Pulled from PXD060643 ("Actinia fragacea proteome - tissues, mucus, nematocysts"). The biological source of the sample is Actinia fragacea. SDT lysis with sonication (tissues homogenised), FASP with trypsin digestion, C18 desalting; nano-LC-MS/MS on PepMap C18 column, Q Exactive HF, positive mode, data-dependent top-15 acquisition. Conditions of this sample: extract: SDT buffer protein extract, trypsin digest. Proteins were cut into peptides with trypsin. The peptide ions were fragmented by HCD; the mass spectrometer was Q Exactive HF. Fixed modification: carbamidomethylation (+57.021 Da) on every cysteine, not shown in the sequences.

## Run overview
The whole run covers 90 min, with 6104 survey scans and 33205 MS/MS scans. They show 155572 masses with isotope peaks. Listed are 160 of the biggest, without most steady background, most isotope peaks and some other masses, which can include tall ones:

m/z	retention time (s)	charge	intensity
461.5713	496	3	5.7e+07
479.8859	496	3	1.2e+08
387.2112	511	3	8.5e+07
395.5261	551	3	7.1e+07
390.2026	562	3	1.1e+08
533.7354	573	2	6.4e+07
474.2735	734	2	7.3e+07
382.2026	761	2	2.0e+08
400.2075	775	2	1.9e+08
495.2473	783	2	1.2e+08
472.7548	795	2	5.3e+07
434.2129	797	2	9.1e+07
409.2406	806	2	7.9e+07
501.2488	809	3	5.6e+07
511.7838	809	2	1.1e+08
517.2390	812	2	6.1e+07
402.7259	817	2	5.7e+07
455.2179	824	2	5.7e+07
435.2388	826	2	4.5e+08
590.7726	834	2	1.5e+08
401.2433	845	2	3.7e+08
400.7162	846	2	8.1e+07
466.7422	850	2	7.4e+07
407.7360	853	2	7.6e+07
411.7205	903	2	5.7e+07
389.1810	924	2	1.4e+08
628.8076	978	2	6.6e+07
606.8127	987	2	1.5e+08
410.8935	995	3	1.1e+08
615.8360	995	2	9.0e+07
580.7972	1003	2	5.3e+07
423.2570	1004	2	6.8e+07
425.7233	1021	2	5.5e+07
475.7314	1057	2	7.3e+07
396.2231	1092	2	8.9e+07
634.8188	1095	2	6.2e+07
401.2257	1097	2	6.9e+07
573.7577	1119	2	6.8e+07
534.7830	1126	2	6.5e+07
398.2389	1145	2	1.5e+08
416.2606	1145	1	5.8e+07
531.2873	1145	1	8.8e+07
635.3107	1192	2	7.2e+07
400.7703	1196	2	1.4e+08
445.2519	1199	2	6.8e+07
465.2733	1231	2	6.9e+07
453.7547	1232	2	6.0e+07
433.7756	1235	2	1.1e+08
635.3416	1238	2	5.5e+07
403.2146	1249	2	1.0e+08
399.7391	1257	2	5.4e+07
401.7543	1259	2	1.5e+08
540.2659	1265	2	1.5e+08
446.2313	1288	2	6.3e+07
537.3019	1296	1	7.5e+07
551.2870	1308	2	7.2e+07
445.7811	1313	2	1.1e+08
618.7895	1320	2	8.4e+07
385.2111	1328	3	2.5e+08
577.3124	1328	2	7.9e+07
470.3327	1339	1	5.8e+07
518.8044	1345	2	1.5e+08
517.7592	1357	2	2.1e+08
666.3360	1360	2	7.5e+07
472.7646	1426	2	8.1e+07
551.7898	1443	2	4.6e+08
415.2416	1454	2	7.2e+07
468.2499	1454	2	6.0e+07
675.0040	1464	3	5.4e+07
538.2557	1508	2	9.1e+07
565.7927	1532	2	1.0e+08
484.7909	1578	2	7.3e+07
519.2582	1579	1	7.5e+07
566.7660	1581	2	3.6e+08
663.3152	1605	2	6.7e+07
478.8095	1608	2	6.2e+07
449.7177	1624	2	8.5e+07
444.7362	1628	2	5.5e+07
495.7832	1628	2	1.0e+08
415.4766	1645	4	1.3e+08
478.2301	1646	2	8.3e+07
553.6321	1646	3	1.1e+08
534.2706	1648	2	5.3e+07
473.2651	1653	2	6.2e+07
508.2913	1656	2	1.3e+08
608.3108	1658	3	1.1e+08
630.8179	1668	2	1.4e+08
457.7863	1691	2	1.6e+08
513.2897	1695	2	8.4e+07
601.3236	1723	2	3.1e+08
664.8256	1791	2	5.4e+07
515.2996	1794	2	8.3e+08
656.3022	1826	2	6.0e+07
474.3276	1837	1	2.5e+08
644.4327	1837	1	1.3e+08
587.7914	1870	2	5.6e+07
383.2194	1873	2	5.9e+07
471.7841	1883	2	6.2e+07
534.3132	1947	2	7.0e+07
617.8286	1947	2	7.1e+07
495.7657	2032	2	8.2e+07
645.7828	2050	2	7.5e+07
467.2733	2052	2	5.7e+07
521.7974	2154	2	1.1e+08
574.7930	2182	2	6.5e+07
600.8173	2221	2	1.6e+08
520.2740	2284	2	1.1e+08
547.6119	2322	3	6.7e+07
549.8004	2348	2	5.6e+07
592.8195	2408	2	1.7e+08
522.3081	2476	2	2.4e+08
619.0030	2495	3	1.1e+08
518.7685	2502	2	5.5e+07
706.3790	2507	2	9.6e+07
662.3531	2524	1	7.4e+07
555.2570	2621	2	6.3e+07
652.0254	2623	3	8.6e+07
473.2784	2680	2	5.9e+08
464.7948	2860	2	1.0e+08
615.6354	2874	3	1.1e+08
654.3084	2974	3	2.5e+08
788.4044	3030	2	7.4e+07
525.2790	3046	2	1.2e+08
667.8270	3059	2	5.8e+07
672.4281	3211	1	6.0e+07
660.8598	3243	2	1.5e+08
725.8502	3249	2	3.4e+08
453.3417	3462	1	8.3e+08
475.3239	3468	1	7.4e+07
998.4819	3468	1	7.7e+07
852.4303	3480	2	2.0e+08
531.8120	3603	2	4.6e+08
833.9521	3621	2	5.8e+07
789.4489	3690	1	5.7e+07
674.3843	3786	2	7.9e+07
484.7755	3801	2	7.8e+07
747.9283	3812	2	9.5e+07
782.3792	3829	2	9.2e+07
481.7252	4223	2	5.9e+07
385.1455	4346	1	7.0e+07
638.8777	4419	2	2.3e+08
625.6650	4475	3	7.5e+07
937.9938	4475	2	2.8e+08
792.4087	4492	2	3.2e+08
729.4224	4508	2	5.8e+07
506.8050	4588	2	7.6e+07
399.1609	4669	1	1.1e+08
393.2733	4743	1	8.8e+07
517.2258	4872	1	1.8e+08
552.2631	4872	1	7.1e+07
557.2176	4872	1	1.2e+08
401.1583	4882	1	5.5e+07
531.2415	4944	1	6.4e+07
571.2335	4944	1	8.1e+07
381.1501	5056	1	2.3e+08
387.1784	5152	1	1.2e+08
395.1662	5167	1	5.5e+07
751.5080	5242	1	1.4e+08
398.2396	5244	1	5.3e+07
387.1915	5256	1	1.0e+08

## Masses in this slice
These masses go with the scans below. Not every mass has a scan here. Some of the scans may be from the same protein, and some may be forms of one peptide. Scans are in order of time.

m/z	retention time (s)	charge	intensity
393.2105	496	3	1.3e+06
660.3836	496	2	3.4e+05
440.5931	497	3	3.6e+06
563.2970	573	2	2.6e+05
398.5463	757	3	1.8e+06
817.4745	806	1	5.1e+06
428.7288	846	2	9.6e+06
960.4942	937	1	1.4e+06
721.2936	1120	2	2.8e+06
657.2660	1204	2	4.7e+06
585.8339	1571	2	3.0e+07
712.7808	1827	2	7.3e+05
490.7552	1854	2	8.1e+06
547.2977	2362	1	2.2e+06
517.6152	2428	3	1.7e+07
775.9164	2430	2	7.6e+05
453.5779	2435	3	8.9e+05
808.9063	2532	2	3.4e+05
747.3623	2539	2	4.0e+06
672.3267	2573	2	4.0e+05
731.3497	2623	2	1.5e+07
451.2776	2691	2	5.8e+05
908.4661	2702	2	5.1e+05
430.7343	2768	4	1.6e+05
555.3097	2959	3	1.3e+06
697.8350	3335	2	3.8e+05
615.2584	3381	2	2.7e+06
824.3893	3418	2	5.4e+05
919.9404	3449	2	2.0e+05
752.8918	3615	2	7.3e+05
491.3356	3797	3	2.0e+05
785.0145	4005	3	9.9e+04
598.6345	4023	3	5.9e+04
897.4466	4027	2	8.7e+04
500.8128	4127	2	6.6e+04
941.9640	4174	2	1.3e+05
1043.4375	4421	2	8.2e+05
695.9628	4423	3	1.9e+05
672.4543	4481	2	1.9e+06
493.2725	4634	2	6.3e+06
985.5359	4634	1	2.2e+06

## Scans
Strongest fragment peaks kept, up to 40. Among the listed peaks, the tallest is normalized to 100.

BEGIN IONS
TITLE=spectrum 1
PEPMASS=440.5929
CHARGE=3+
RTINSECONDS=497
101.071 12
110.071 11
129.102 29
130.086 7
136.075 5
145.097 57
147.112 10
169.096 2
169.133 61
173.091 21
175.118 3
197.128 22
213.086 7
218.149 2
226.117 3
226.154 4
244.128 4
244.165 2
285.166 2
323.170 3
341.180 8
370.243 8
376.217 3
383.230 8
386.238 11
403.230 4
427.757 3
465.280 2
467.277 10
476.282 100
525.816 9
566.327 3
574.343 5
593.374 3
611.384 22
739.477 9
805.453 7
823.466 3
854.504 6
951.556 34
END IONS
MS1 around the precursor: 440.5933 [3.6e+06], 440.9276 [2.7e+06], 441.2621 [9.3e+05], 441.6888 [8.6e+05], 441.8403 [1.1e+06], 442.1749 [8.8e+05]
Assignment: TAPVPDKPKPAAK 99%
Fragment matches: 129.10 [y1-H2O], 130.09 [y1-NH3], 145.10 [y3++], 147.11 [y1], 169.10 [int AP], 169.13 [int PV-CO], 173.09 [b2], 197.13 [int PV], 213.09 [int PD], 218.15 [y2], 226.15 [int KP], 244.13 [int DK], 341.18 [int PDK], 370.24 [y7++], 383.23 [y11+++], 386.24 [y4], 427.76 [y8++], 465.28 [int PKPAA], 467.28 [y9-H2O++], 476.28 [y9++], 525.82 [y10++], 566.33 [int PDKPK], 574.34 [y11++], 611.38 [y6], 739.48 [y7], 854.50 [y8], 951.56 [y9]

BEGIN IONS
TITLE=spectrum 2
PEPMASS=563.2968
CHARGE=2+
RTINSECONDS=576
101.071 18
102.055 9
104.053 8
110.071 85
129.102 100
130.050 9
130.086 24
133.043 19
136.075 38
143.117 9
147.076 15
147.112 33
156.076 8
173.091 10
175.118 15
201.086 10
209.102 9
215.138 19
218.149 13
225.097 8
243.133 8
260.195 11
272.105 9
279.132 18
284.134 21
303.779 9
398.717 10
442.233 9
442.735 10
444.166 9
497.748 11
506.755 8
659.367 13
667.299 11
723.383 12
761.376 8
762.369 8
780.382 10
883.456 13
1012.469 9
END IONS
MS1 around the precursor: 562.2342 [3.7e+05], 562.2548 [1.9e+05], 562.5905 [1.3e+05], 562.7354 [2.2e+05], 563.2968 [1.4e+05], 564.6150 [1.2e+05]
Assignment: LESHEALQAK 99%
Fragment matches: 101.07 [Imm-Q], 102.06 [Imm-E], 110.07 [Imm-H], 129.10 [y1-H2O], 130.09 [y1-NH3], 147.11 [y1], 173.09 [int EA-CO], 201.09 [int EA], 215.14 [a2], 218.15 [y2], 225.10 [int SH], 243.13 [b2], 398.72 [y7++], 442.23 [y8++], 497.75 [y9-H2O++], 506.76 [y9++], 659.37 [y6], 667.30 [b6], 762.37 [b7-H2O], 780.38 [b7], 883.46 [y8]

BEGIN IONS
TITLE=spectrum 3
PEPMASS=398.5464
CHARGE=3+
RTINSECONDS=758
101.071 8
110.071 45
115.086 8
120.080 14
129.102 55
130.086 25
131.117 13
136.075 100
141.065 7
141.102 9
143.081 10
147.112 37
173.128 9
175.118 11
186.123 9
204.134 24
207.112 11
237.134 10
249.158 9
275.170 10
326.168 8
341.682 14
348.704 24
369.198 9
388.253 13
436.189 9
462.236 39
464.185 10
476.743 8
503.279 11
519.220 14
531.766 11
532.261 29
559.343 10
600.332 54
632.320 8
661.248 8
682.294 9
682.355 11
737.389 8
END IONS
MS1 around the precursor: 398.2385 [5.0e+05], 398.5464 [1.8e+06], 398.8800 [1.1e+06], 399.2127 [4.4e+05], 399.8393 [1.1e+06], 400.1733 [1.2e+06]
Assignment: IQNTHPDLAGK 99%
Fragment matches: 101.07 [Imm-Q], 110.07 [Imm-H], 129.10 [y1-H2O], 130.09 [y1-NH3], 147.11 [y1], 186.12 [y2-H2O], 204.13 [y2], 275.17 [y3], 326.17 [int PDL], 369.20 [y7++], 388.25 [y4], 476.74 [y9++], 503.28 [y5], 531.77 [y10-H2O++], 532.26 [y10-NH3++], 600.33 [y6], 737.39 [y7]

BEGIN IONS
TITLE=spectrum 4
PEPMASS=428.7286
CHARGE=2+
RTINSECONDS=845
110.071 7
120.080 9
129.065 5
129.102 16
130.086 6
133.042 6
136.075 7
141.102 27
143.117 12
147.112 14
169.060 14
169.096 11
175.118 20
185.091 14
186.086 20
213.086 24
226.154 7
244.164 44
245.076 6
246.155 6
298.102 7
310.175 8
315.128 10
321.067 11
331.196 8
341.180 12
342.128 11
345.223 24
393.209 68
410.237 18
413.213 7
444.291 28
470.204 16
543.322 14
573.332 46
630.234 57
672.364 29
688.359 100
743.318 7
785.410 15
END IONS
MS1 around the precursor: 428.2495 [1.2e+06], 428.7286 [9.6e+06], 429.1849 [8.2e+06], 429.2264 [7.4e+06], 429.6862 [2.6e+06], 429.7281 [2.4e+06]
Assignment: APDEVVAR 99%
Fragment matches: 141.10 [a2], 169.10 [b2], 175.12 [y1], 185.09 [int PD-CO], 213.09 [int PD], 245.08 [int DE], 246.16 [y2], 342.13 [int PDE], 345.22 [y3], 393.21 [y7++], 444.29 [y4], 573.33 [y5], 688.36 [y6], 785.41 [y7]

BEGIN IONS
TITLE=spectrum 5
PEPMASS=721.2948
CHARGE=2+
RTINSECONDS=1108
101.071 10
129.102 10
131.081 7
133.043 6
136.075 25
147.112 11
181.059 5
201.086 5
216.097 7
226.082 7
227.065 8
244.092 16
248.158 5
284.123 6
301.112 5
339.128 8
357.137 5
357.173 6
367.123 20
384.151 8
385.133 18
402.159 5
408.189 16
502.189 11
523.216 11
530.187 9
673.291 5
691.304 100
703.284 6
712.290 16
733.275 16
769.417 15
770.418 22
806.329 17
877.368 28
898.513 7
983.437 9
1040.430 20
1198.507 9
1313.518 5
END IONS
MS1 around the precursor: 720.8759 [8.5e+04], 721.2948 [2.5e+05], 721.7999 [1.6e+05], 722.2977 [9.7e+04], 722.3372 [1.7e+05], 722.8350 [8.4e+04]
Assignment: QDGTYADPADCTK 99%
Fragment matches: 101.07 [a1], 129.10 [y1-H2O], 133.04 [Imm-C(cam)], 136.08 [Imm-Y], 147.11 [y1], 216.10 [a2], 226.08 [b2-H2O], 227.07 [b2-NH3], 244.09 [b2], 248.16 [y2], 284.12 [int ADP], 301.11 [b3], 384.15 [b4-H2O], 385.13 [b4-NH3], 402.16 [b4], 408.19 [y3], 523.22 [y4], 673.29 [y6-H2O], 691.30 [y6], 712.29 [precursor-H2O++], 733.28 [b7-H2O], 806.33 [y7], 877.37 [y8], 1040.43 [y9], 1198.51 [y11], 1313.52 [y12]

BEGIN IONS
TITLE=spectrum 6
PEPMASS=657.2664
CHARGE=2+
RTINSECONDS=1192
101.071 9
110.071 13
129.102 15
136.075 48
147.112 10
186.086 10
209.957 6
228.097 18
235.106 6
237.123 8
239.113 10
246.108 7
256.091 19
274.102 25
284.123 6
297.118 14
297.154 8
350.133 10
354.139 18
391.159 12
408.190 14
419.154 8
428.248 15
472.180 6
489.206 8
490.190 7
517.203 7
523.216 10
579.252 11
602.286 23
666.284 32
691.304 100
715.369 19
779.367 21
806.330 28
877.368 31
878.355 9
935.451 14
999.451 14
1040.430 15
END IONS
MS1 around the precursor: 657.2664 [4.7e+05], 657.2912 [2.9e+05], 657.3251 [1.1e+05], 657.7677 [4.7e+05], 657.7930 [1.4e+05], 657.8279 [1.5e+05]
Compared with scan 5, the neutral mass is about 128.06 Da lighter. Recurring here: scan 5's y1, y3, y4, y6, y7, y8 and y9. Moved by the same mass: scan 5's b4 to 274.10 (b3 here).
Assignment: DGTYADPADCTK 99%
Fragment matches: 129.10 [y1-H2O], 136.08 [Imm-Y], 147.11 [y1], 235.11 [int YA], 246.11 [a3], 256.09 [b3-H2O], 274.10 [b3], 284.12 [int ADP], 350.13 [int YAD], 391.16 [y3-NH3], 408.19 [y3], 419.15 [b4-H2O], 490.19 [b5-H2O], 523.22 [y4], 691.30 [y6], 806.33 [y7], 877.37 [y8], 1040.43 [y9]

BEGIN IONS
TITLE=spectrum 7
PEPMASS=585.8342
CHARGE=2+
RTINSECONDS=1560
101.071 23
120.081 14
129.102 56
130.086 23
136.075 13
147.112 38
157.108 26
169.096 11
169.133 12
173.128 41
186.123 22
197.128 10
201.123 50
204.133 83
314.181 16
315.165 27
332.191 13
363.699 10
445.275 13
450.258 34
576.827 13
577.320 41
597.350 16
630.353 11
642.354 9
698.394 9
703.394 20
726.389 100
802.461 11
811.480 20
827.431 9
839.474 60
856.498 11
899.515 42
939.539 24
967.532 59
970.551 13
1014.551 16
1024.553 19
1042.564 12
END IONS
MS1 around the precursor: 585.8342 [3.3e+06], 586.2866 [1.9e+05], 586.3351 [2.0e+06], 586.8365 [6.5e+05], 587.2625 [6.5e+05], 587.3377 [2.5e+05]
Assignment: RPPVFELQGK 99%
Fragment matches: 101.07 [Imm-Q], 120.08 [Imm-F], 129.10 [y1-H2O], 130.09 [y1-NH3], 147.11 [y1], 169.13 [int PV-CO], 186.12 [y2-H2O], 197.13 [int PV], 204.13 [y2], 314.18 [y3-H2O], 315.17 [y3-NH3], 332.19 [y3], 363.70 [b6++], 445.28 [y4], 576.83 [precursor-H2O++], 577.32 [precursor-NH3++], 597.35 [b5], 698.39 [a6], 726.39 [b6], 811.48 [a7], 839.47 [b7], 939.54 [a8], 967.53 [b8], 1014.55 [y9], 1024.55 [b9]

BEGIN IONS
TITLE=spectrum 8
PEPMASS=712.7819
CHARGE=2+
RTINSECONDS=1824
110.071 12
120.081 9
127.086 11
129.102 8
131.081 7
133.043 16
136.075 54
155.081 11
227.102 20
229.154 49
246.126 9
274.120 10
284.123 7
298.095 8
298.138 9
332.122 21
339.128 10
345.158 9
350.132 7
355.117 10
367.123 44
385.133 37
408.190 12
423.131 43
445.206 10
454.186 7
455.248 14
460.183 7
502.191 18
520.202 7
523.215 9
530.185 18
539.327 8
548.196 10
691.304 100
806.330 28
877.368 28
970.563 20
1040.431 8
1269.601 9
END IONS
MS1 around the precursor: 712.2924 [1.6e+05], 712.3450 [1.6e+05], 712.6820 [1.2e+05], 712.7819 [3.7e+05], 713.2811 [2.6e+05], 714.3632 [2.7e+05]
Compared with scan 5, the neutral mass is about 17.03 Da lighter. The peaks in common include that scan's y3, y4, y6, y7, y8 and y9. Shifted by that mass: that scan's b4 to 385.13.
Assignment: [Gln->pyro-Glu]-QDGTYADPADCTK 99%
Fragment matches: 129.10 [y1-H2O], 133.04 [Imm-C(cam)], 136.08 [Imm-Y], 284.12 [int ADP], 350.13 [int YAD], 367.12 [b4-H2O], 385.13 [b4], 408.19 [y3], 520.20 [a5], 523.22 [y4], 530.19 [b5-H2O], 548.20 [b5], 691.30 [y6], 806.33 [y7], 877.37 [y8], 1040.43 [y9]

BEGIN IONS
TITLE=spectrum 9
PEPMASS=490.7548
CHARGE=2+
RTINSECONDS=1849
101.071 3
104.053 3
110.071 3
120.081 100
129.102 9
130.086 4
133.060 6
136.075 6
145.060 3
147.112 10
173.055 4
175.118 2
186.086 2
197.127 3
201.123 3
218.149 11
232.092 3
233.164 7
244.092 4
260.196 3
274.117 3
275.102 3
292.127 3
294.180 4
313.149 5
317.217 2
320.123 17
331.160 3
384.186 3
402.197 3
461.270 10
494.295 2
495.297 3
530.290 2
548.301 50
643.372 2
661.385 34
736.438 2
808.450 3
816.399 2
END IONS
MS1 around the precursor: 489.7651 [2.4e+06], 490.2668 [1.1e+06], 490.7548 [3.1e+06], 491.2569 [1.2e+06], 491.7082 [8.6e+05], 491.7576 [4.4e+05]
Assignment: DGFISGSVAK 99%
Fragment matches: 120.08 [Imm-F], 129.10 [y1-H2O], 130.09 [y1-NH3], 145.06 [a2], 147.11 [y1], 173.06 [b2], 201.12 [y2-NH3], 218.15 [y2], 232.09 [int SGS], 292.13 [a3], 317.22 [y3], 320.12 [b3], 331.16 [int SGSV], 461.27 [y5], 530.29 [y6-H2O], 548.30 [y6], 643.37 [y7-H2O], 661.39 [y7], 808.45 [y8]

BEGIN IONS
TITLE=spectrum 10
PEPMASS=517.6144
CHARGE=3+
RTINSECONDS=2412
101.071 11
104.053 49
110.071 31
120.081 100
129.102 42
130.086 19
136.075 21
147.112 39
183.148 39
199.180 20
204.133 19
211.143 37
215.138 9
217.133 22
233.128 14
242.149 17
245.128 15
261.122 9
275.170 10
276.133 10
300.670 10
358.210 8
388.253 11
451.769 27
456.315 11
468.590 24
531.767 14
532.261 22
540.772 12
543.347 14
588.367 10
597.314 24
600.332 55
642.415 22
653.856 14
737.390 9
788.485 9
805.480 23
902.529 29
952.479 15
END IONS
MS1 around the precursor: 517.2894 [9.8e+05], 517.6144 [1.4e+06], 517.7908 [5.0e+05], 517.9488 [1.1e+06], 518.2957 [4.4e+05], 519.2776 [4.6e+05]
Against scan 3, the neutral mass is about 357.20 Da heavier. The peaks in common include scan 3's y1, y2, y3, y4, y6 and y7.
Assignment: FPLIQNTHPDLAGK 99%
Fragment matches: 101.07 [Imm-Q], 110.07 [Imm-H], 120.08 [Imm-F], 129.10 [y1-H2O], 130.09 [y1-NH3], 147.11 [y1], 183.15 [int PL-CO], 204.13 [y2], 211.14 [int PL], 217.13 [a2], 242.15 [int IQ], 245.13 [b2], 275.17 [y3], 300.67 [y6++], 358.21 [b3], 388.25 [y4], 468.59 [y13+++], 531.77 [y10-H2O++], 532.26 [y10-NH3++], 540.77 [y10++], 597.31 [y11++], 600.33 [y6], 653.86 [y12++], 737.39 [y7], 952.48 [y9]

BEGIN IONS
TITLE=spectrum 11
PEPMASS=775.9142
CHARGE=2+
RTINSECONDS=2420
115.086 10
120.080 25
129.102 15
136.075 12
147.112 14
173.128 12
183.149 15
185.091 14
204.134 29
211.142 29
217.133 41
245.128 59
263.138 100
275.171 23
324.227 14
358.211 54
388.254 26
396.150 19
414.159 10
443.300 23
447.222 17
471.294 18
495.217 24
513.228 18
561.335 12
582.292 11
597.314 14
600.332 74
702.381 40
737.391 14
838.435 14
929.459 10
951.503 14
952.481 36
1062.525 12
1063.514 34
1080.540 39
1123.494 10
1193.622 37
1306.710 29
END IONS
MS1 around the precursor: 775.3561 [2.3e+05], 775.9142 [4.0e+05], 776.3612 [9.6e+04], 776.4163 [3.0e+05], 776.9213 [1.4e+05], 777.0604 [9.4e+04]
The same neutral mass as scan 10, in a different charge state and at about the same time. Recurring here: that scan's y1, y2, y3, y4, y6, y7, y9 and y11++.
Assignment: FPLIQNTHPDLAGK 99%
Fragment matches: 120.08 [Imm-F], 129.10 [y1-H2O], 147.11 [y1], 183.15 [int PL-CO], 204.13 [y2], 211.14 [int PL], 217.13 [a2], 245.13 [b2], 275.17 [y3], 324.23 [int PLI], 358.21 [b3], 388.25 [y4], 443.30 [a4], 471.29 [b4], 582.29 [b10++], 597.31 [y11++], 600.33 [y6], 702.38 [y13++], 737.39 [y7], 838.44 [y8], 951.50 [b8], 952.48 [y9], 1062.53 [y10-H2O], 1063.51 [y10-NH3], 1080.54 [y10], 1193.62 [y11], 1306.71 [y12]

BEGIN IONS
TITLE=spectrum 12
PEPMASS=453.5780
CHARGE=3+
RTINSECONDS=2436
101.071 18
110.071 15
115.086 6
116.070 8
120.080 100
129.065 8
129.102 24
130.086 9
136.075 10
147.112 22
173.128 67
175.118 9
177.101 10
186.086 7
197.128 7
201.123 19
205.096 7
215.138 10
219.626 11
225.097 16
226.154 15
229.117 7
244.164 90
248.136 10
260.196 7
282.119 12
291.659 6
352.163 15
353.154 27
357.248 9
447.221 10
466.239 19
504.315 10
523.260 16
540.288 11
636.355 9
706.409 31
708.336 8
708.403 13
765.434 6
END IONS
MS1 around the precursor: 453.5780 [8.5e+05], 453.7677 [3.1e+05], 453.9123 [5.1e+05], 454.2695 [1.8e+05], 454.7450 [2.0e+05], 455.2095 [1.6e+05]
Assignment: SHGALGQGFFIPK 99%
Fragment matches: 101.07 [Imm-Q], 110.07 [Imm-H], 120.08 [Imm-F], 129.07 [int GA], 129.10 [y1-H2O], 130.09 [y1-NH3], 147.11 [y1], 177.10 [int GF-CO], 186.09 [int GQ], 205.10 [int GF], 225.10 [b2], 226.15 [y2-H2O], 244.16 [y2], 282.12 [b3], 352.16 [int GFF], 353.15 [b4], 357.25 [y3], 466.24 [b5], 504.32 [y4], 523.26 [b6], 708.34 [b8], 708.40 [y6]

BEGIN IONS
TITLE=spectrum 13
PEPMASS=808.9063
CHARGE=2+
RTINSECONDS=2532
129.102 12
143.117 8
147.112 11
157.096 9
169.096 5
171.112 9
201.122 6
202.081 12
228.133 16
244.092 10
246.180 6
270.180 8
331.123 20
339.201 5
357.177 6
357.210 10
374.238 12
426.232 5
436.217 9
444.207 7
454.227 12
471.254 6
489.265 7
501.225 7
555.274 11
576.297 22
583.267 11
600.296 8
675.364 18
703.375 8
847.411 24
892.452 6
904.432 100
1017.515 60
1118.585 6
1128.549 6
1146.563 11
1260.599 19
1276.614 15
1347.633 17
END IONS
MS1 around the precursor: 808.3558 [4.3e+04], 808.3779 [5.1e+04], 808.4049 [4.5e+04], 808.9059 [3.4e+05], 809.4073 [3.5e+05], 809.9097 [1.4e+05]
Assignment: VGLSNELGGDVSDQVK 99%
Fragment matches: 129.10 [a2], 143.12 [int GL-CO], 147.11 [y1], 157.10 [b2], 171.11 [int GL], 201.12 [int LS], 202.08 [int SN], 228.13 [int QV], 244.09 [int NE], 246.18 [y2], 270.18 [b3], 331.12 [int SNE], 339.20 [b4-H2O], 357.18 [int NEL], 357.21 [b4], 374.24 [y3], 444.21 [y9-NH3++], 454.23 [b5-NH3], 471.25 [b5], 489.27 [y4], 576.30 [y5], 583.27 [b6-NH3], 600.30 [b6], 675.36 [y6], 847.41 [y8], 904.43 [y9], 1017.52 [y10], 1128.55 [b12], 1146.56 [y11], 1260.60 [y12], 1347.63 [y13]

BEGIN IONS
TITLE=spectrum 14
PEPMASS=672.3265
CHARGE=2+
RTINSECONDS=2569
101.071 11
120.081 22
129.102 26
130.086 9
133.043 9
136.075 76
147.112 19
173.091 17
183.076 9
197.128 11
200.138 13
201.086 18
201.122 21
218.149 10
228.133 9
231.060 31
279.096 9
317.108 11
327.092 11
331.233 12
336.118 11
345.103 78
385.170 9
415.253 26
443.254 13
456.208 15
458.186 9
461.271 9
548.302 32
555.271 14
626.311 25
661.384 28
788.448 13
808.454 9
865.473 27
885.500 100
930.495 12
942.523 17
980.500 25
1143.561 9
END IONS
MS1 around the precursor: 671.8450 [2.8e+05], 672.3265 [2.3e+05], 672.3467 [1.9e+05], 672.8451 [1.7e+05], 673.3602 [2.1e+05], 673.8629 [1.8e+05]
Compared with scan 9, the neutral mass is about 363.14 Da heavier. The peaks in common include that scan's y1, y2, y5, y6, y7 and y8.
Assignment: EAYDGFISGSVAK 99%
Fragment matches: 120.08 [Imm-F], 129.10 [y1-H2O], 130.09 [y1-NH3], 136.08 [Imm-Y], 147.11 [y1], 173.09 [a2], 183.08 [b2-H2O], 200.14 [y2-H2O], 201.09 [b2], 201.12 [y2-NH3], 218.15 [y2], 279.10 [int YD], 336.12 [int YDG], 461.27 [y5], 548.30 [y6], 661.38 [y7], 808.45 [y8], 865.47 [y9], 980.50 [y10], 1143.56 [y11]

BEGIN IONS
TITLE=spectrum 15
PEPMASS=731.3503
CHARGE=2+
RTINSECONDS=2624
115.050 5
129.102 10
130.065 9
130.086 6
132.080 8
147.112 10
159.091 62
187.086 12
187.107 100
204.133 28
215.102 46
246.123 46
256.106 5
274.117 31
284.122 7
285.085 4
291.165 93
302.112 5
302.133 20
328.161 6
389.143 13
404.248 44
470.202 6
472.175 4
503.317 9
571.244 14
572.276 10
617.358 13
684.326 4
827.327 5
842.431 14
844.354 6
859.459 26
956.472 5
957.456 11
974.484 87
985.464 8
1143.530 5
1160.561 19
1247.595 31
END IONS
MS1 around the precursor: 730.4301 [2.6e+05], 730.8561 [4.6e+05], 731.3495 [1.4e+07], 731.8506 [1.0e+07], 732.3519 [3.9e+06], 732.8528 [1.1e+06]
Assignment: DVSWDQNNVISGK 99%
Fragment matches: 129.10 [y1-H2O], 130.09 [y1-NH3], 147.11 [y1], 159.09 [Imm-W], 187.11 [a2], 204.13 [y2], 215.10 [b2], 246.12 [int SW-CO], 256.11 [int SW-H2O], 274.12 [int SW], 284.12 [b3-H2O], 291.17 [y3], 302.11 [int WD], 302.13 [b3], 328.16 [int NNV], 389.14 [int SWD], 404.25 [y4], 470.20 [b4-H2O], 472.18 [int DQNN], 503.32 [y5], 572.28 [y10-NH3++], 617.36 [y6], 827.33 [b7-H2O], 842.43 [y8-NH3], 859.46 [y8], 956.47 [y9-H2O], 957.46 [y9-NH3], 974.48 [y9], 1143.53 [y10-NH3], 1160.56 [y10], 1247.60 [y11]

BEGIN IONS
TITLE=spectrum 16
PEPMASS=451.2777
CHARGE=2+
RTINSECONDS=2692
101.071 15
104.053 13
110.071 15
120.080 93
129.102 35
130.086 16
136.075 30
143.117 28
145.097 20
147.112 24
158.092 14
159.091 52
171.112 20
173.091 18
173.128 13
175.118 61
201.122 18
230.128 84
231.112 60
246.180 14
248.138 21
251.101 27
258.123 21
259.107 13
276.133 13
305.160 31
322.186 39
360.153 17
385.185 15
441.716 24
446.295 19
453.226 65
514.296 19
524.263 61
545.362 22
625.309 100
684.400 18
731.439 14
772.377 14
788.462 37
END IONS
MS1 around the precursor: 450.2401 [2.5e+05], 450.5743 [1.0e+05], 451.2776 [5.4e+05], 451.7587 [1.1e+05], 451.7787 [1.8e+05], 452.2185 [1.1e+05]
Assignment: LGWVTVVK 99%
Fragment matches: 129.10 [y1-H2O], 130.09 [y1-NH3], 143.12 [a2], 147.11 [y1], 159.09 [Imm-W], 171.11 [b2], 246.18 [y2], 446.30 [y4], 545.36 [y5], 731.44 [y6], 788.46 [y7]

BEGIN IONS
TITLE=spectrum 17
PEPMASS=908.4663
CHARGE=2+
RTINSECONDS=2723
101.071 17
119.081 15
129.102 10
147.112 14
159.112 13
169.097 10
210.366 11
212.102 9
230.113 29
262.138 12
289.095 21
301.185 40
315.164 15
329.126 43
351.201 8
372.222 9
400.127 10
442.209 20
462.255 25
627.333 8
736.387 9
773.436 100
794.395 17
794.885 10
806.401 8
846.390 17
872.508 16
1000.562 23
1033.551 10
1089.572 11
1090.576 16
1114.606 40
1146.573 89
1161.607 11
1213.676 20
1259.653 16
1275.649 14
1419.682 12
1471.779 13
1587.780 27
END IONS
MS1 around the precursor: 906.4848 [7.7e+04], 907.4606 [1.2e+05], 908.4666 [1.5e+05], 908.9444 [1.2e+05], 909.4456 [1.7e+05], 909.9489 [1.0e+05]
Assignment: SVQCQVNGAVPTISIDK 99%
Fragment matches: 101.07 [Imm-Q], 129.10 [y1-H2O], 147.11 [y1], 159.11 [a2], 169.10 [b2-H2O], 262.14 [y2], 315.16 [b3], 462.26 [y4], 627.33 [int PTISID], 773.44 [y7], 806.40 [y15-H2O++], 872.51 [y8], 1000.56 [y10], 1114.61 [y11], 1213.68 [y12]

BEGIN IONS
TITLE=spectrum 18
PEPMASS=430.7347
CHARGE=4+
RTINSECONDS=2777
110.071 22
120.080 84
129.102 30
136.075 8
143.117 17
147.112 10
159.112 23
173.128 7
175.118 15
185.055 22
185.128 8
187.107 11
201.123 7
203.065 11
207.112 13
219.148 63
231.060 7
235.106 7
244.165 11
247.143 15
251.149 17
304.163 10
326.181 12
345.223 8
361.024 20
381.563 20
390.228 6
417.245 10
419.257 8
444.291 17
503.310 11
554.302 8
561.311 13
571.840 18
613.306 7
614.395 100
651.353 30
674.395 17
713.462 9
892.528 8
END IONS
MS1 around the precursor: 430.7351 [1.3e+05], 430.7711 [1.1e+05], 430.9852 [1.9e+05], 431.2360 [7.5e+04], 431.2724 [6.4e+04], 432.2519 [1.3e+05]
Assignment: DDSFLHLIKPHLER 99%
Fragment matches: 110.07 [Imm-H], 120.08 [Imm-F], 175.12 [y1], 203.07 [a2], 231.06 [b2], 304.16 [y2], 326.18 [y5++], 381.56 [y9+++], 390.23 [y6++], 417.25 [y3], 419.26 [y10+++], 503.31 [y8++], 554.30 [y4], 571.84 [y9++], 651.35 [y5], 892.53 [y7]

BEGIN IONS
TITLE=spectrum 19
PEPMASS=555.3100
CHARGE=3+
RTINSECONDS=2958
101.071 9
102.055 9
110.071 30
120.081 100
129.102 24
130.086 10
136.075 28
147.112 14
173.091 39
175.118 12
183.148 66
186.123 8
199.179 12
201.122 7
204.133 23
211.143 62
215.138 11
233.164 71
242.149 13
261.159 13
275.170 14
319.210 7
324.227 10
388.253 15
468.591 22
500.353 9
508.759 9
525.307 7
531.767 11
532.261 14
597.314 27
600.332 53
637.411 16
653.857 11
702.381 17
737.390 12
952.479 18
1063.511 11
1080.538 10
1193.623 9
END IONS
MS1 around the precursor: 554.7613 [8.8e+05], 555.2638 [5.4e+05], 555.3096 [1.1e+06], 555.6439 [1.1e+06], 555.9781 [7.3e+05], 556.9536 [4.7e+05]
Against scan 10, this peptide measures about 113.09 Da heavier. Shared peaks include scan 10's y3, y4, y6, y7, y9, y11++, y12++ and y13+++.
Assignment: LFPLIQNTHPDLAGK 99%
Fragment matches: 101.07 [Imm-Q], 110.07 [Imm-H], 120.08 [Imm-F], 129.10 [y1-H2O], 130.09 [y1-NH3], 147.11 [y1], 183.15 [int PL-CO], 186.12 [y2-H2O], 204.13 [y2], 211.14 [int PL], 233.16 [a2], 242.15 [int IQ], 261.16 [b2], 275.17 [y3], 324.23 [int PLI], 388.25 [y4], 468.59 [y13+++], 531.77 [y10-H2O++], 532.26 [y10-NH3++], 597.31 [y11++], 600.33 [y6], 653.86 [y12++], 702.38 [y13++], 737.39 [y7], 952.48 [y9], 1063.51 [y10-NH3], 1080.54 [y10], 1193.62 [y11]

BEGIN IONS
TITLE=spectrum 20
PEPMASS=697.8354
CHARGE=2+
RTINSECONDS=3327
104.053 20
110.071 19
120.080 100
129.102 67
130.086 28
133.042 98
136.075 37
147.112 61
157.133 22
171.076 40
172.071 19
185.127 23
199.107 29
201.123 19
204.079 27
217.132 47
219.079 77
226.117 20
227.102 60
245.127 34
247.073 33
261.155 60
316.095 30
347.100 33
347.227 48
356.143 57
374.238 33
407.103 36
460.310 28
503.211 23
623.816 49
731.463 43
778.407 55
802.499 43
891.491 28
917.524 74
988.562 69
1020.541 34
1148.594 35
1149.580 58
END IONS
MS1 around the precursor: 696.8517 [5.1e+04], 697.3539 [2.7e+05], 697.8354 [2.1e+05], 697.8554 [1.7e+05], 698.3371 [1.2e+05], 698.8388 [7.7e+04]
Assignment: DMCADAGTIISLK 99%
Fragment matches: 104.05 [Imm-M], 129.10 [y1-H2O], 130.09 [y1-NH3], 133.04 [Imm-C(cam)], 147.11 [y1], 219.08 [a2], 247.07 [b2], 347.10 [int CAD], 347.23 [y3], 407.10 [b3], 460.31 [y4], 731.46 [y7], 802.50 [y8], 917.52 [y9], 988.56 [y10], 1148.59 [y11]

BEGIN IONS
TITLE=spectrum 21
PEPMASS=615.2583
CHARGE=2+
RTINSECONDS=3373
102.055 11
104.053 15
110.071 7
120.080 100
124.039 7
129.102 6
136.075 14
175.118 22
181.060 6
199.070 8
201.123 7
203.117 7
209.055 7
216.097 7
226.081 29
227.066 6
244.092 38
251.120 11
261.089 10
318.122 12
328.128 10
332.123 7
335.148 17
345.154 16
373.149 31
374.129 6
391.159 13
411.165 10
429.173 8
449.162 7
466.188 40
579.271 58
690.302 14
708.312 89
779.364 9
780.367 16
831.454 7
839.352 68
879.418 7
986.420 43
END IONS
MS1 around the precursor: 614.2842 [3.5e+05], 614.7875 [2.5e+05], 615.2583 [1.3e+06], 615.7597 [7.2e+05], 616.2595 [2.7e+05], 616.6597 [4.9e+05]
Assignment: ENFMELMCR 99%
Fragment matches: 102.06 [a1], 104.05 [Imm-M], 120.08 [Imm-F], 175.12 [y1], 216.10 [a2], 226.08 [b2-H2O], 227.07 [b2-NH3], 244.09 [b2], 261.09 [int ME], 318.12 [y2-NH3], 335.15 [y2], 373.15 [b3-H2O], 374.13 [b3-NH3], 391.16 [b3], 449.16 [y3-NH3], 466.19 [y3], 579.27 [y4], 690.30 [y5-H2O], 708.31 [y5], 839.35 [y6], 986.42 [y7]

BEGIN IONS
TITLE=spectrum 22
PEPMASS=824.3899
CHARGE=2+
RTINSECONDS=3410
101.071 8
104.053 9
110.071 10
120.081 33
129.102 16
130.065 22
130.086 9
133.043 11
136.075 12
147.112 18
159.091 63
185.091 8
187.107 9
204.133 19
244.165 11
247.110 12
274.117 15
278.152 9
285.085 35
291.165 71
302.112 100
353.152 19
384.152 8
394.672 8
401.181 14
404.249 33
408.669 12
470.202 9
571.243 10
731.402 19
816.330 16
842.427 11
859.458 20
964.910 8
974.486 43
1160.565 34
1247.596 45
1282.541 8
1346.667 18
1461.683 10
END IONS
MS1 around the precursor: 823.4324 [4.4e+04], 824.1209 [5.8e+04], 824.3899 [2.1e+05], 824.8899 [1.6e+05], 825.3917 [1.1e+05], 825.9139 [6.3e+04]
Relative to scan 15, the neutral mass is about 186.08 Da heavier. Recurring here: that scan's y1, y2, y3, y4, y8, y9, y10 and y11. Shifted by that mass: that scan's b2 to 401.18 (b3 here).
Assignment: WDVSWDQNNVISGK 99%
Fragment matches: 101.07 [Imm-Q], 129.10 [y1-H2O], 130.09 [y1-NH3], 147.11 [y1], 159.09 [Imm-W], 187.11 [y2-NH3], 204.13 [y2], 274.12 [a2], 291.17 [y3], 302.11 [b2], 401.18 [b3], 404.25 [y4], 470.20 [b4-H2O], 731.40 [y7], 842.43 [y8-NH3], 859.46 [y8], 974.49 [y9], 1160.57 [y10], 1247.60 [y11], 1346.67 [y12], 1461.68 [y13]

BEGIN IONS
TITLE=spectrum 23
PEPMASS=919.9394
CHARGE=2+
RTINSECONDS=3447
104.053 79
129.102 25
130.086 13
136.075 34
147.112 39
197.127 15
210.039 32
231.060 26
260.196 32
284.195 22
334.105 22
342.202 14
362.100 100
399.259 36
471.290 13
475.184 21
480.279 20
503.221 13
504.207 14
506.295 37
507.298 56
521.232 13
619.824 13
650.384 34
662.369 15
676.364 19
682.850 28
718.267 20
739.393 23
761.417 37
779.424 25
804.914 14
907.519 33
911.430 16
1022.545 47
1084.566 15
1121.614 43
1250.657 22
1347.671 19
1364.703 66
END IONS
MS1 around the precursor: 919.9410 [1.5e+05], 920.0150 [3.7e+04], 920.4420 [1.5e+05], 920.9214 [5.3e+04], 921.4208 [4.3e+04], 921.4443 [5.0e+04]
Assignment: DDMINEVDKEGLGYIK 99%
Fragment matches: 104.05 [Imm-M], 129.10 [y1-H2O], 130.09 [y1-NH3], 136.08 [Imm-Y], 147.11 [y1], 231.06 [b2], 260.20 [y2], 334.11 [a3], 362.10 [b3], 475.18 [b4], 480.28 [y4], 650.38 [y6], 682.85 [y12++], 718.27 [b6], 739.39 [y13++], 761.42 [y7-H2O], 779.42 [y7], 804.91 [y14++], 907.52 [y8], 911.43 [precursor-NH3++], 1022.55 [y9], 1121.61 [y10], 1250.66 [y11], 1347.67 [y12-NH3], 1364.70 [y12]

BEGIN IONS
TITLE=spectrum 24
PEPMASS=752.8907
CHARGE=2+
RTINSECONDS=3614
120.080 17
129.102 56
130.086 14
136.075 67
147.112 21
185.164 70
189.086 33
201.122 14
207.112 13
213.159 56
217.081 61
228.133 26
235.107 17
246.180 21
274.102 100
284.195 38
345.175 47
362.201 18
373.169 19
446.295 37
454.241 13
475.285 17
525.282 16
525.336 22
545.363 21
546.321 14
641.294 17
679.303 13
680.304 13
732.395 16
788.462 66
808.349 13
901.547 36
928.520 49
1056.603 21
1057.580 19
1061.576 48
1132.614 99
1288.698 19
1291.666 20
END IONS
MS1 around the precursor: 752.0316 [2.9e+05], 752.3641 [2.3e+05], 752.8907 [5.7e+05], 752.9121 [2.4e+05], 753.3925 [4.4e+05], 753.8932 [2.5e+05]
Against scan 16, the neutral mass is about 603.23 Da heavier. The peaks in common include that scan's y1, y2, y4, y5 and y7.
Assignment: SEGVACLGWVTVVK 99%
Fragment matches: 129.10 [y1-H2O], 130.09 [y1-NH3], 147.11 [y1], 189.09 [a2], 201.12 [int VT], 217.08 [b2], 228.13 [int GVA], 246.18 [y2], 274.10 [b3], 345.18 [a4], 373.17 [b4], 446.30 [y4], 545.36 [y5], 788.46 [y7], 901.55 [y8], 1061.58 [y9], 1132.61 [y10], 1288.70 [y12]

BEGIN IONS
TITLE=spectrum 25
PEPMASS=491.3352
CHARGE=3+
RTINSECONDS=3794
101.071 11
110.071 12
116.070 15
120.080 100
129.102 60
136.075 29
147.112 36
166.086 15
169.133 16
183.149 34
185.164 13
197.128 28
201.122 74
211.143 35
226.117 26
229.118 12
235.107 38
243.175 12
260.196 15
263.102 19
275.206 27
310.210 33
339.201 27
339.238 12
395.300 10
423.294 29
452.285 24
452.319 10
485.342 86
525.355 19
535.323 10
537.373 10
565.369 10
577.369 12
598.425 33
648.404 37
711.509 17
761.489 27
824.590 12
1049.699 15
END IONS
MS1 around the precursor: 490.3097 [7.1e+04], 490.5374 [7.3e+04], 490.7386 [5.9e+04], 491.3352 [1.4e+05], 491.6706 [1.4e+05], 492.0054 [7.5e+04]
Assignment: LPVIPQLIIPIKK 99%
Fragment matches: 101.07 [Imm-Q], 129.10 [y1-H2O], 147.11 [y1], 169.13 [int PV-CO], 183.15 [a2], 197.13 [int PV], 211.14 [b2], 226.12 [int PQ], 243.18 [y4++], 275.21 [y2], 310.21 [b3], 339.20 [int IPQ], 339.24 [int PIK], 395.30 [a4], 423.29 [b4], 452.29 [int IPQL], 452.32 [int IPIK], 485.34 [y4], 525.36 [y9++], 535.32 [int PVIPQ], 565.37 [int PQLII], 598.43 [y5], 648.40 [b6], 711.51 [y6], 761.49 [b7], 824.59 [y7], 1049.70 [y9]

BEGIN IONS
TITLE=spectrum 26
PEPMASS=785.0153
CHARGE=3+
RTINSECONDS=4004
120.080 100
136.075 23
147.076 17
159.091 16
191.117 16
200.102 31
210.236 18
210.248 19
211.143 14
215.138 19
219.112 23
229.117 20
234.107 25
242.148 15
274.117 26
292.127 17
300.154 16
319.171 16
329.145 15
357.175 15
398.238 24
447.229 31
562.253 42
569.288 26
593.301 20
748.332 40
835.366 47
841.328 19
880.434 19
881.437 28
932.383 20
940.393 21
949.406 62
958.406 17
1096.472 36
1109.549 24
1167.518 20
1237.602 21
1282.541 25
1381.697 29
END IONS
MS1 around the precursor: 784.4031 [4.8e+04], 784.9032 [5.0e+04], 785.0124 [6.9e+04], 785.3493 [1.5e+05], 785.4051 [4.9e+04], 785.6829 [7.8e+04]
Assignment: AQEQEEGSVLDAFNSWDQSGR 99%
Fragment matches: 120.08 [Imm-F], 159.09 [Imm-W], 191.12 [int AF-CO], 200.10 [b2], 219.11 [int AF], 229.12 [int LD], 274.12 [int SW], 300.15 [int LDA], 319.17 [y3], 329.15 [b3], 447.23 [y4], 562.25 [y5], 748.33 [y6], 835.37 [y7], 841.33 [b8-H2O], 932.38 [y8-NH3], 940.39 [b9-H2O], 949.41 [y8], 958.41 [b9], 1096.47 [y9], 1167.52 [y10], 1282.54 [y11]

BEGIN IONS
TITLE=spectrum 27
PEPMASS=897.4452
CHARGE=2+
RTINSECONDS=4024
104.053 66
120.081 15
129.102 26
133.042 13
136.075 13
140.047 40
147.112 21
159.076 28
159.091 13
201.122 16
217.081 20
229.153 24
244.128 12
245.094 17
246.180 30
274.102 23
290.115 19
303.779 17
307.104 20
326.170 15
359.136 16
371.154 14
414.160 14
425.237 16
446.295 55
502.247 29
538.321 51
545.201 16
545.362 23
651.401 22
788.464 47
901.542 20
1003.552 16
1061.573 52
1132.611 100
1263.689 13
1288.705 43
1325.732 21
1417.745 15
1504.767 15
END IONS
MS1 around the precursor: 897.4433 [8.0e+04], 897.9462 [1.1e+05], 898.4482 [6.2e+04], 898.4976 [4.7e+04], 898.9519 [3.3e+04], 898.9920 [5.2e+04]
Against scan 24, this peptide measures about 289.11 Da heavier. Shared peaks include scan 24's y2, y4, y5, y7, y8, y9, y10 and y12.
Assignment: SAMSEGVACLGWVTVVK 99%
Fragment matches: 104.05 [Imm-M], 129.10 [y1-H2O], 133.04 [Imm-C(cam)], 147.11 [y1], 159.08 [b2], 159.09 [Imm-W], 201.12 [int VT], 217.08 [int SE], 229.15 [y2-NH3], 246.18 [y2], 274.10 [int SEG], 290.12 [b3], 359.14 [b4-H2O], 446.30 [y4], 545.20 [b6-H2O], 545.36 [y5], 788.46 [y7], 901.54 [y8], 1061.57 [y9], 1132.61 [y10], 1288.71 [y12], 1417.75 [y13], 1504.77 [y14]

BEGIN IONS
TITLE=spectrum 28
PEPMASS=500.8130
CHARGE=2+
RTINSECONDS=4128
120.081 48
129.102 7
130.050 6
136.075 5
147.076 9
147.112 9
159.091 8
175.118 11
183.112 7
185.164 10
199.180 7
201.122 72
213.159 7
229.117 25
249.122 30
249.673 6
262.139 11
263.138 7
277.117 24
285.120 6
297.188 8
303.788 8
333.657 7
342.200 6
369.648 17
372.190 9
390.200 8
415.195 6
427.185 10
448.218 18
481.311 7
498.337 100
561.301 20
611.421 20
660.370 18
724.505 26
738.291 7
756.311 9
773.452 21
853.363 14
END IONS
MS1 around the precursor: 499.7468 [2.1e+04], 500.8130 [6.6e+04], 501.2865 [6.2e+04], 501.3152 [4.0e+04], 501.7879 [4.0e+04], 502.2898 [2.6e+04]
Assignment: EFLIPLIR 98%
Fragment matches: 120.08 [Imm-F], 175.12 [y1], 249.12 [a2], 249.67 [y4++], 277.12 [b2], 372.19 [b3-H2O], 390.20 [b3], 481.31 [y4-NH3], 498.34 [y4], 611.42 [y5], 724.51 [y6]

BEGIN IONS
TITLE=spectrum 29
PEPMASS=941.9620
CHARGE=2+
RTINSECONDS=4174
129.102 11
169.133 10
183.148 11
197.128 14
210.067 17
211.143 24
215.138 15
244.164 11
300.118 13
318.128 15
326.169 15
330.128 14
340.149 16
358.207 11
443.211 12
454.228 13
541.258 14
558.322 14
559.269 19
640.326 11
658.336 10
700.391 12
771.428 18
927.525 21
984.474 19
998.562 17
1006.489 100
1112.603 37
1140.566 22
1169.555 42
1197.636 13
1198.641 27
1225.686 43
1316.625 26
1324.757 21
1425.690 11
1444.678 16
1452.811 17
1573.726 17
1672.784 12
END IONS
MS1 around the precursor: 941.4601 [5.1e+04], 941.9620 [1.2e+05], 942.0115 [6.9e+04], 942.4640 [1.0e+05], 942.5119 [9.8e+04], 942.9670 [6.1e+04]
Assignment: LPVEQFYPFGSLTNDR 90%
Fragment matches: 183.15 [a2], 211.14 [b2], 326.17 [int PVE], 454.23 [int PVEQ], 1006.49 [y9], 1169.56 [y10], 1316.63 [y11], 1444.68 [y12], 1573.73 [y13], 1672.78 [y14]

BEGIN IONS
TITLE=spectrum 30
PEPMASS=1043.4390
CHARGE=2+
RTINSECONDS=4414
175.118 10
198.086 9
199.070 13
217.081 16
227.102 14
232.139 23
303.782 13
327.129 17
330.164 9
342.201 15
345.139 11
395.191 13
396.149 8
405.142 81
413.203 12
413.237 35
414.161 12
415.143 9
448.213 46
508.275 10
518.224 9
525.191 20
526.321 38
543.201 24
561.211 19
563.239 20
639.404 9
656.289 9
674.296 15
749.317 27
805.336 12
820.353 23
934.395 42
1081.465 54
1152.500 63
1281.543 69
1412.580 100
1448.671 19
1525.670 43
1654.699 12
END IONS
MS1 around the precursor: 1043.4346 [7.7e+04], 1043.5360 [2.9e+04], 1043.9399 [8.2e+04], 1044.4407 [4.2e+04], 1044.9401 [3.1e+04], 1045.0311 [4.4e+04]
Assignment: AGSESEIMEAFNAWDSEGR 99%
Fragment matches: 175.12 [y1], 198.09 [b3-H2O], 199.07 [int SE-H2O], 217.08 [int SE], 232.14 [y2], 327.13 [b4-H2O], 330.16 [int SEI], 345.14 [b4], 414.16 [b5-H2O], 448.21 [y4], 543.20 [b6-H2O], 561.21 [b6], 563.24 [y5], 656.29 [b7-H2O], 674.30 [b7], 749.32 [y6], 805.34 [b8], 820.35 [y7], 1081.47 [y9], 1281.54 [y11], 1412.58 [y12], 1525.67 [y13], 1654.70 [y14]

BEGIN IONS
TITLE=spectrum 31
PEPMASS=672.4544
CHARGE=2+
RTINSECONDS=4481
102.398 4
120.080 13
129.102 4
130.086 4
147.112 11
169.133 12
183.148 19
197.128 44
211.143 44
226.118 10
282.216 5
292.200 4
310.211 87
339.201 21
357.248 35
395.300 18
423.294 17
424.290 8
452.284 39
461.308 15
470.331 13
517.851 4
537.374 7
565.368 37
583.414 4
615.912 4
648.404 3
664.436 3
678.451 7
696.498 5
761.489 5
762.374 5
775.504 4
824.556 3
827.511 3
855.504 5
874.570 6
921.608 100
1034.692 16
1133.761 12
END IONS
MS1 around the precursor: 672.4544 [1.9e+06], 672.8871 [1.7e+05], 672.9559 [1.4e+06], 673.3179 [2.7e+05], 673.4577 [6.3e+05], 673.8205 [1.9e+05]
Compared with scan 25, the neutral mass is about 128.09 Da lighter. Recurring here: scan 25's b2, b3, b4, b6, b7 and y1. Shifted by that mass: scan 25's y4 to 357.25 (y3 here), y5 to 470.33 (y4 here), y6 to 583.41 (y5 here), y7 to 696.50 (y6 here), y9 to 921.61 (y8 here).
Assignment: LPVIPQLIIPIK 99%
Fragment matches: 129.10 [y1-H2O], 130.09 [y1-NH3], 147.11 [y1], 169.13 [int PV-CO], 183.15 [a2], 197.13 [int PV], 211.14 [b2], 226.12 [int PQ], 282.22 [a3], 292.20 [b3-H2O], 310.21 [b3], 339.20 [int IPQ], 357.25 [y3], 395.30 [a4], 423.29 [b4], 452.28 [int IPQL], 461.31 [y8++], 470.33 [y4], 517.85 [y9++], 565.37 [int PQLII], 583.41 [y5], 615.91 [y11++], 648.40 [b6], 696.50 [y6], 761.49 [b7], 824.56 [y7], 874.57 [b8], 921.61 [y8], 1034.69 [y9], 1133.76 [y10]

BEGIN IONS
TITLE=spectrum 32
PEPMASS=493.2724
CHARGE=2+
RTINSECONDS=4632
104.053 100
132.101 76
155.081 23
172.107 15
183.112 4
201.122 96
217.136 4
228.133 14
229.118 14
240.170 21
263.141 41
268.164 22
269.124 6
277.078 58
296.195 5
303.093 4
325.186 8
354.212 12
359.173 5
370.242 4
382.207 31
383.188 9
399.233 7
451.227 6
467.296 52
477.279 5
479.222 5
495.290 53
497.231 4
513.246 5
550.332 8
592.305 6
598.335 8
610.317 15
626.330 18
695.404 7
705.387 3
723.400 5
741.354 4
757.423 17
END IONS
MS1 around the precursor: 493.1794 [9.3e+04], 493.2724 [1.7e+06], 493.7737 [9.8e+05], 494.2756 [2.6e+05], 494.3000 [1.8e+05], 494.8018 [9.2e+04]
Assignment: DLPGIGGIML 99%
Fragment matches: 104.05 [Imm-M], 132.10 [y1], 155.08 [int PG], 201.12 [a2], 228.13 [int GIG], 229.12 [b2], 263.14 [y2], 268.16 [int LPG], 325.19 [int PGIG], 359.17 [int GGIM], 382.21 [int PGIGG], 383.19 [b4], 495.29 [int PGIGGI], 592.31 [b7-H2O], 610.32 [b7], 695.40 [a8], 705.39 [b8-H2O], 723.40 [b8], 757.42 [y8]

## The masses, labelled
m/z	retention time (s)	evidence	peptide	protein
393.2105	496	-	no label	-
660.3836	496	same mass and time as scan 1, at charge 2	TAPVPDKPKPAAK	Adenylyl cyclase-associated protein (A0A6P8HGA7)
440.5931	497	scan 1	TAPVPDKPKPAAK	Adenylyl cyclase-associated protein (A0A6P8HGA7)
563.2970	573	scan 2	LESHEALQAK	Polyadenylate-binding protein (A0A6P8H2S9)
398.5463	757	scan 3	IQNTHPDLAGK	Polyadenylate-binding protein (A0A6P8H2S9)
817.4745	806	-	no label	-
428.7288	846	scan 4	APDEVVAR	60S ribosomal protein L18a (A0A6P8IIP3)
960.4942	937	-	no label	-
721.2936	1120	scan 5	QDGTYADPADCTK	chitinase (A0A6P8J0J2)
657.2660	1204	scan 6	DGTYADPADCTK	chitinase (A0A6P8J0J2)
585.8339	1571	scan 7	RPPVFELQGK	Adenylyl cyclase-associated protein (A0A6P8HGA7)
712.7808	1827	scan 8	[Gln->pyro-Glu]-QDGTYADPADCTK	chitinase (A0A6P8J0J2)
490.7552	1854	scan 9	DGFISGSVAK	Adenylyl cyclase-associated protein (A0A6P8HGA7)
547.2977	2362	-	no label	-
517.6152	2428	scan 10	FPLIQNTHPDLAGK	Polyadenylate-binding protein (A0A6P8H2S9)
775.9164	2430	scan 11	FPLIQNTHPDLAGK	Polyadenylate-binding protein (A0A6P8H2S9)
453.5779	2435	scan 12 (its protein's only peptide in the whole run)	SHGALGQGFFIPK	DELTA-alicitoxin-Pse2b-like (A0A6P8J3B4) (rests on one peptide)
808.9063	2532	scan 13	VGLSNELGGDVSDQVK	Adenylyl cyclase-associated protein (A0A6P8HGA7)
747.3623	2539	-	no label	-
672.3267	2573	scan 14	EAYDGFISGSVAK	Adenylyl cyclase-associated protein (A0A6P8HGA7)
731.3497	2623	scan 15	DVSWDQNNVISGK	chitinase (A0A6P8J0J2)
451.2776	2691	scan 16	LGWVTVVK	Adenylyl cyclase-associated protein (A0A6P8HGA7)
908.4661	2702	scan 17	SVQCQVNGAVPTISIDK	Adenylyl cyclase-associated protein (A0A6P8HGA7)
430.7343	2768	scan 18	DDSFLHLIKPHLER	Proteasome activator complex subunit 4-like (A0A6P8IGK8)
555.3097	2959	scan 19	LFPLIQNTHPDLAGK	Polyadenylate-binding protein (A0A6P8H2S9)
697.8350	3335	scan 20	DMCADAGTIISLK	Polyadenylate-binding protein (A0A6P8H2S9)
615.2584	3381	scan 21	ENFMELMCR	Calmodulin-like protein 12 (A0A6P8IVY0)
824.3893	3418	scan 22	WDVSWDQNNVISGK	chitinase (A0A6P8J0J2)
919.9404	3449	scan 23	DDMINEVDKEGLGYIK	Calmodulin-like protein 12 (A0A6P8IVY0)
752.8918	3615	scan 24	SEGVACLGWVTVVK	Adenylyl cyclase-associated protein (A0A6P8HGA7)
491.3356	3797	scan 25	LPVIPQLIIPIKK	Parkin coregulated gene protein homolog (A0A6P8IRP8)
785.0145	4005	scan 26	AQEQEEGSVLDAFNSWDQSGR	Calmodulin-like protein 12 (A0A6P8IVY0)
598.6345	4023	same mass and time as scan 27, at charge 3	SAMSEGVACLGWVTVVK	Adenylyl cyclase-associated protein (A0A6P8HGA7)
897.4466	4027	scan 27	SAMSEGVACLGWVTVVK	Adenylyl cyclase-associated protein (A0A6P8HGA7)
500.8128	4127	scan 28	EFLIPLIR	Proteasome activator complex subunit 4-like (A0A6P8IGK8)
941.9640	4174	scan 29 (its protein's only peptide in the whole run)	LPVEQFYPFGSLTNDR	Protein mesh-like (A0A6P8JA75) (rests on one peptide)
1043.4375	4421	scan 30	AGSESEIMEAFNAWDSEGR	Calmodulin-like protein 12 (A0A6P8IVY0)
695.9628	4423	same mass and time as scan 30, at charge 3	AGSESEIMEAFNAWDSEGR	Calmodulin-like protein 12 (A0A6P8IVY0)
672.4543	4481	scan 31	LPVIPQLIIPIK	Parkin coregulated gene protein homolog (A0A6P8IRP8)
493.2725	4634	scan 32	DLPGIGGIML	chitinase (A0A6P8J0J2)
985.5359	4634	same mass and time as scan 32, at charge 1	DLPGIGGIML	chitinase (A0A6P8J0J2)

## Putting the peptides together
- Scans 1, 7, 9, 13, 14, 16, 17, 24 and 27: 9 peptides of Adenylyl cyclase-associated protein (LOC116292297, A0A6P8HGA7, Actinia tenebrosa). These scans cover residues 37-49, 51-66, 124-140, 280-292, 306-315 and 383-399 of its 461 residues.
- Scans 2, 3, 10, 11, 19 and 20: 5 peptides of Polyadenylate-binding protein (LOC116287372, A0A6P8H2S9, Actinia tenebrosa). These scans cover residues 211-223, 559-573 and 590-599 of its 622 residues.
- Scans 5, 6, 8, 15, 22 and 32: 5 peptides of chitinase (LOC116307000, A0A6P8J0J2, Actinia tenebrosa). These scans cover residues 307-330 and 383-395 of its 430 residues.
- Scans 18 and 28: 2 peptides of Proteasome activator complex subunit 4-like (LOC116301004, A0A6P8IGK8, Actinia tenebrosa). These scans cover residues 1342-1355 and 1392-1399 of its 1460 residues.
- Scans 21, 23, 26 and 30: 4 peptides of Calmodulin-like protein 12 (LOC116305655, A0A6P8IVY0, Actinia tenebrosa). These scans cover residues 80-100, 231-246, 248-256 and 260-278 of its 327 residues.
- Scans 25 and 31: 2 peptides of Parkin coregulated gene protein homolog (LOC116304252, A0A6P8IRP8, Actinia tenebrosa). These scans cover residues 149-161 of its 263 residues.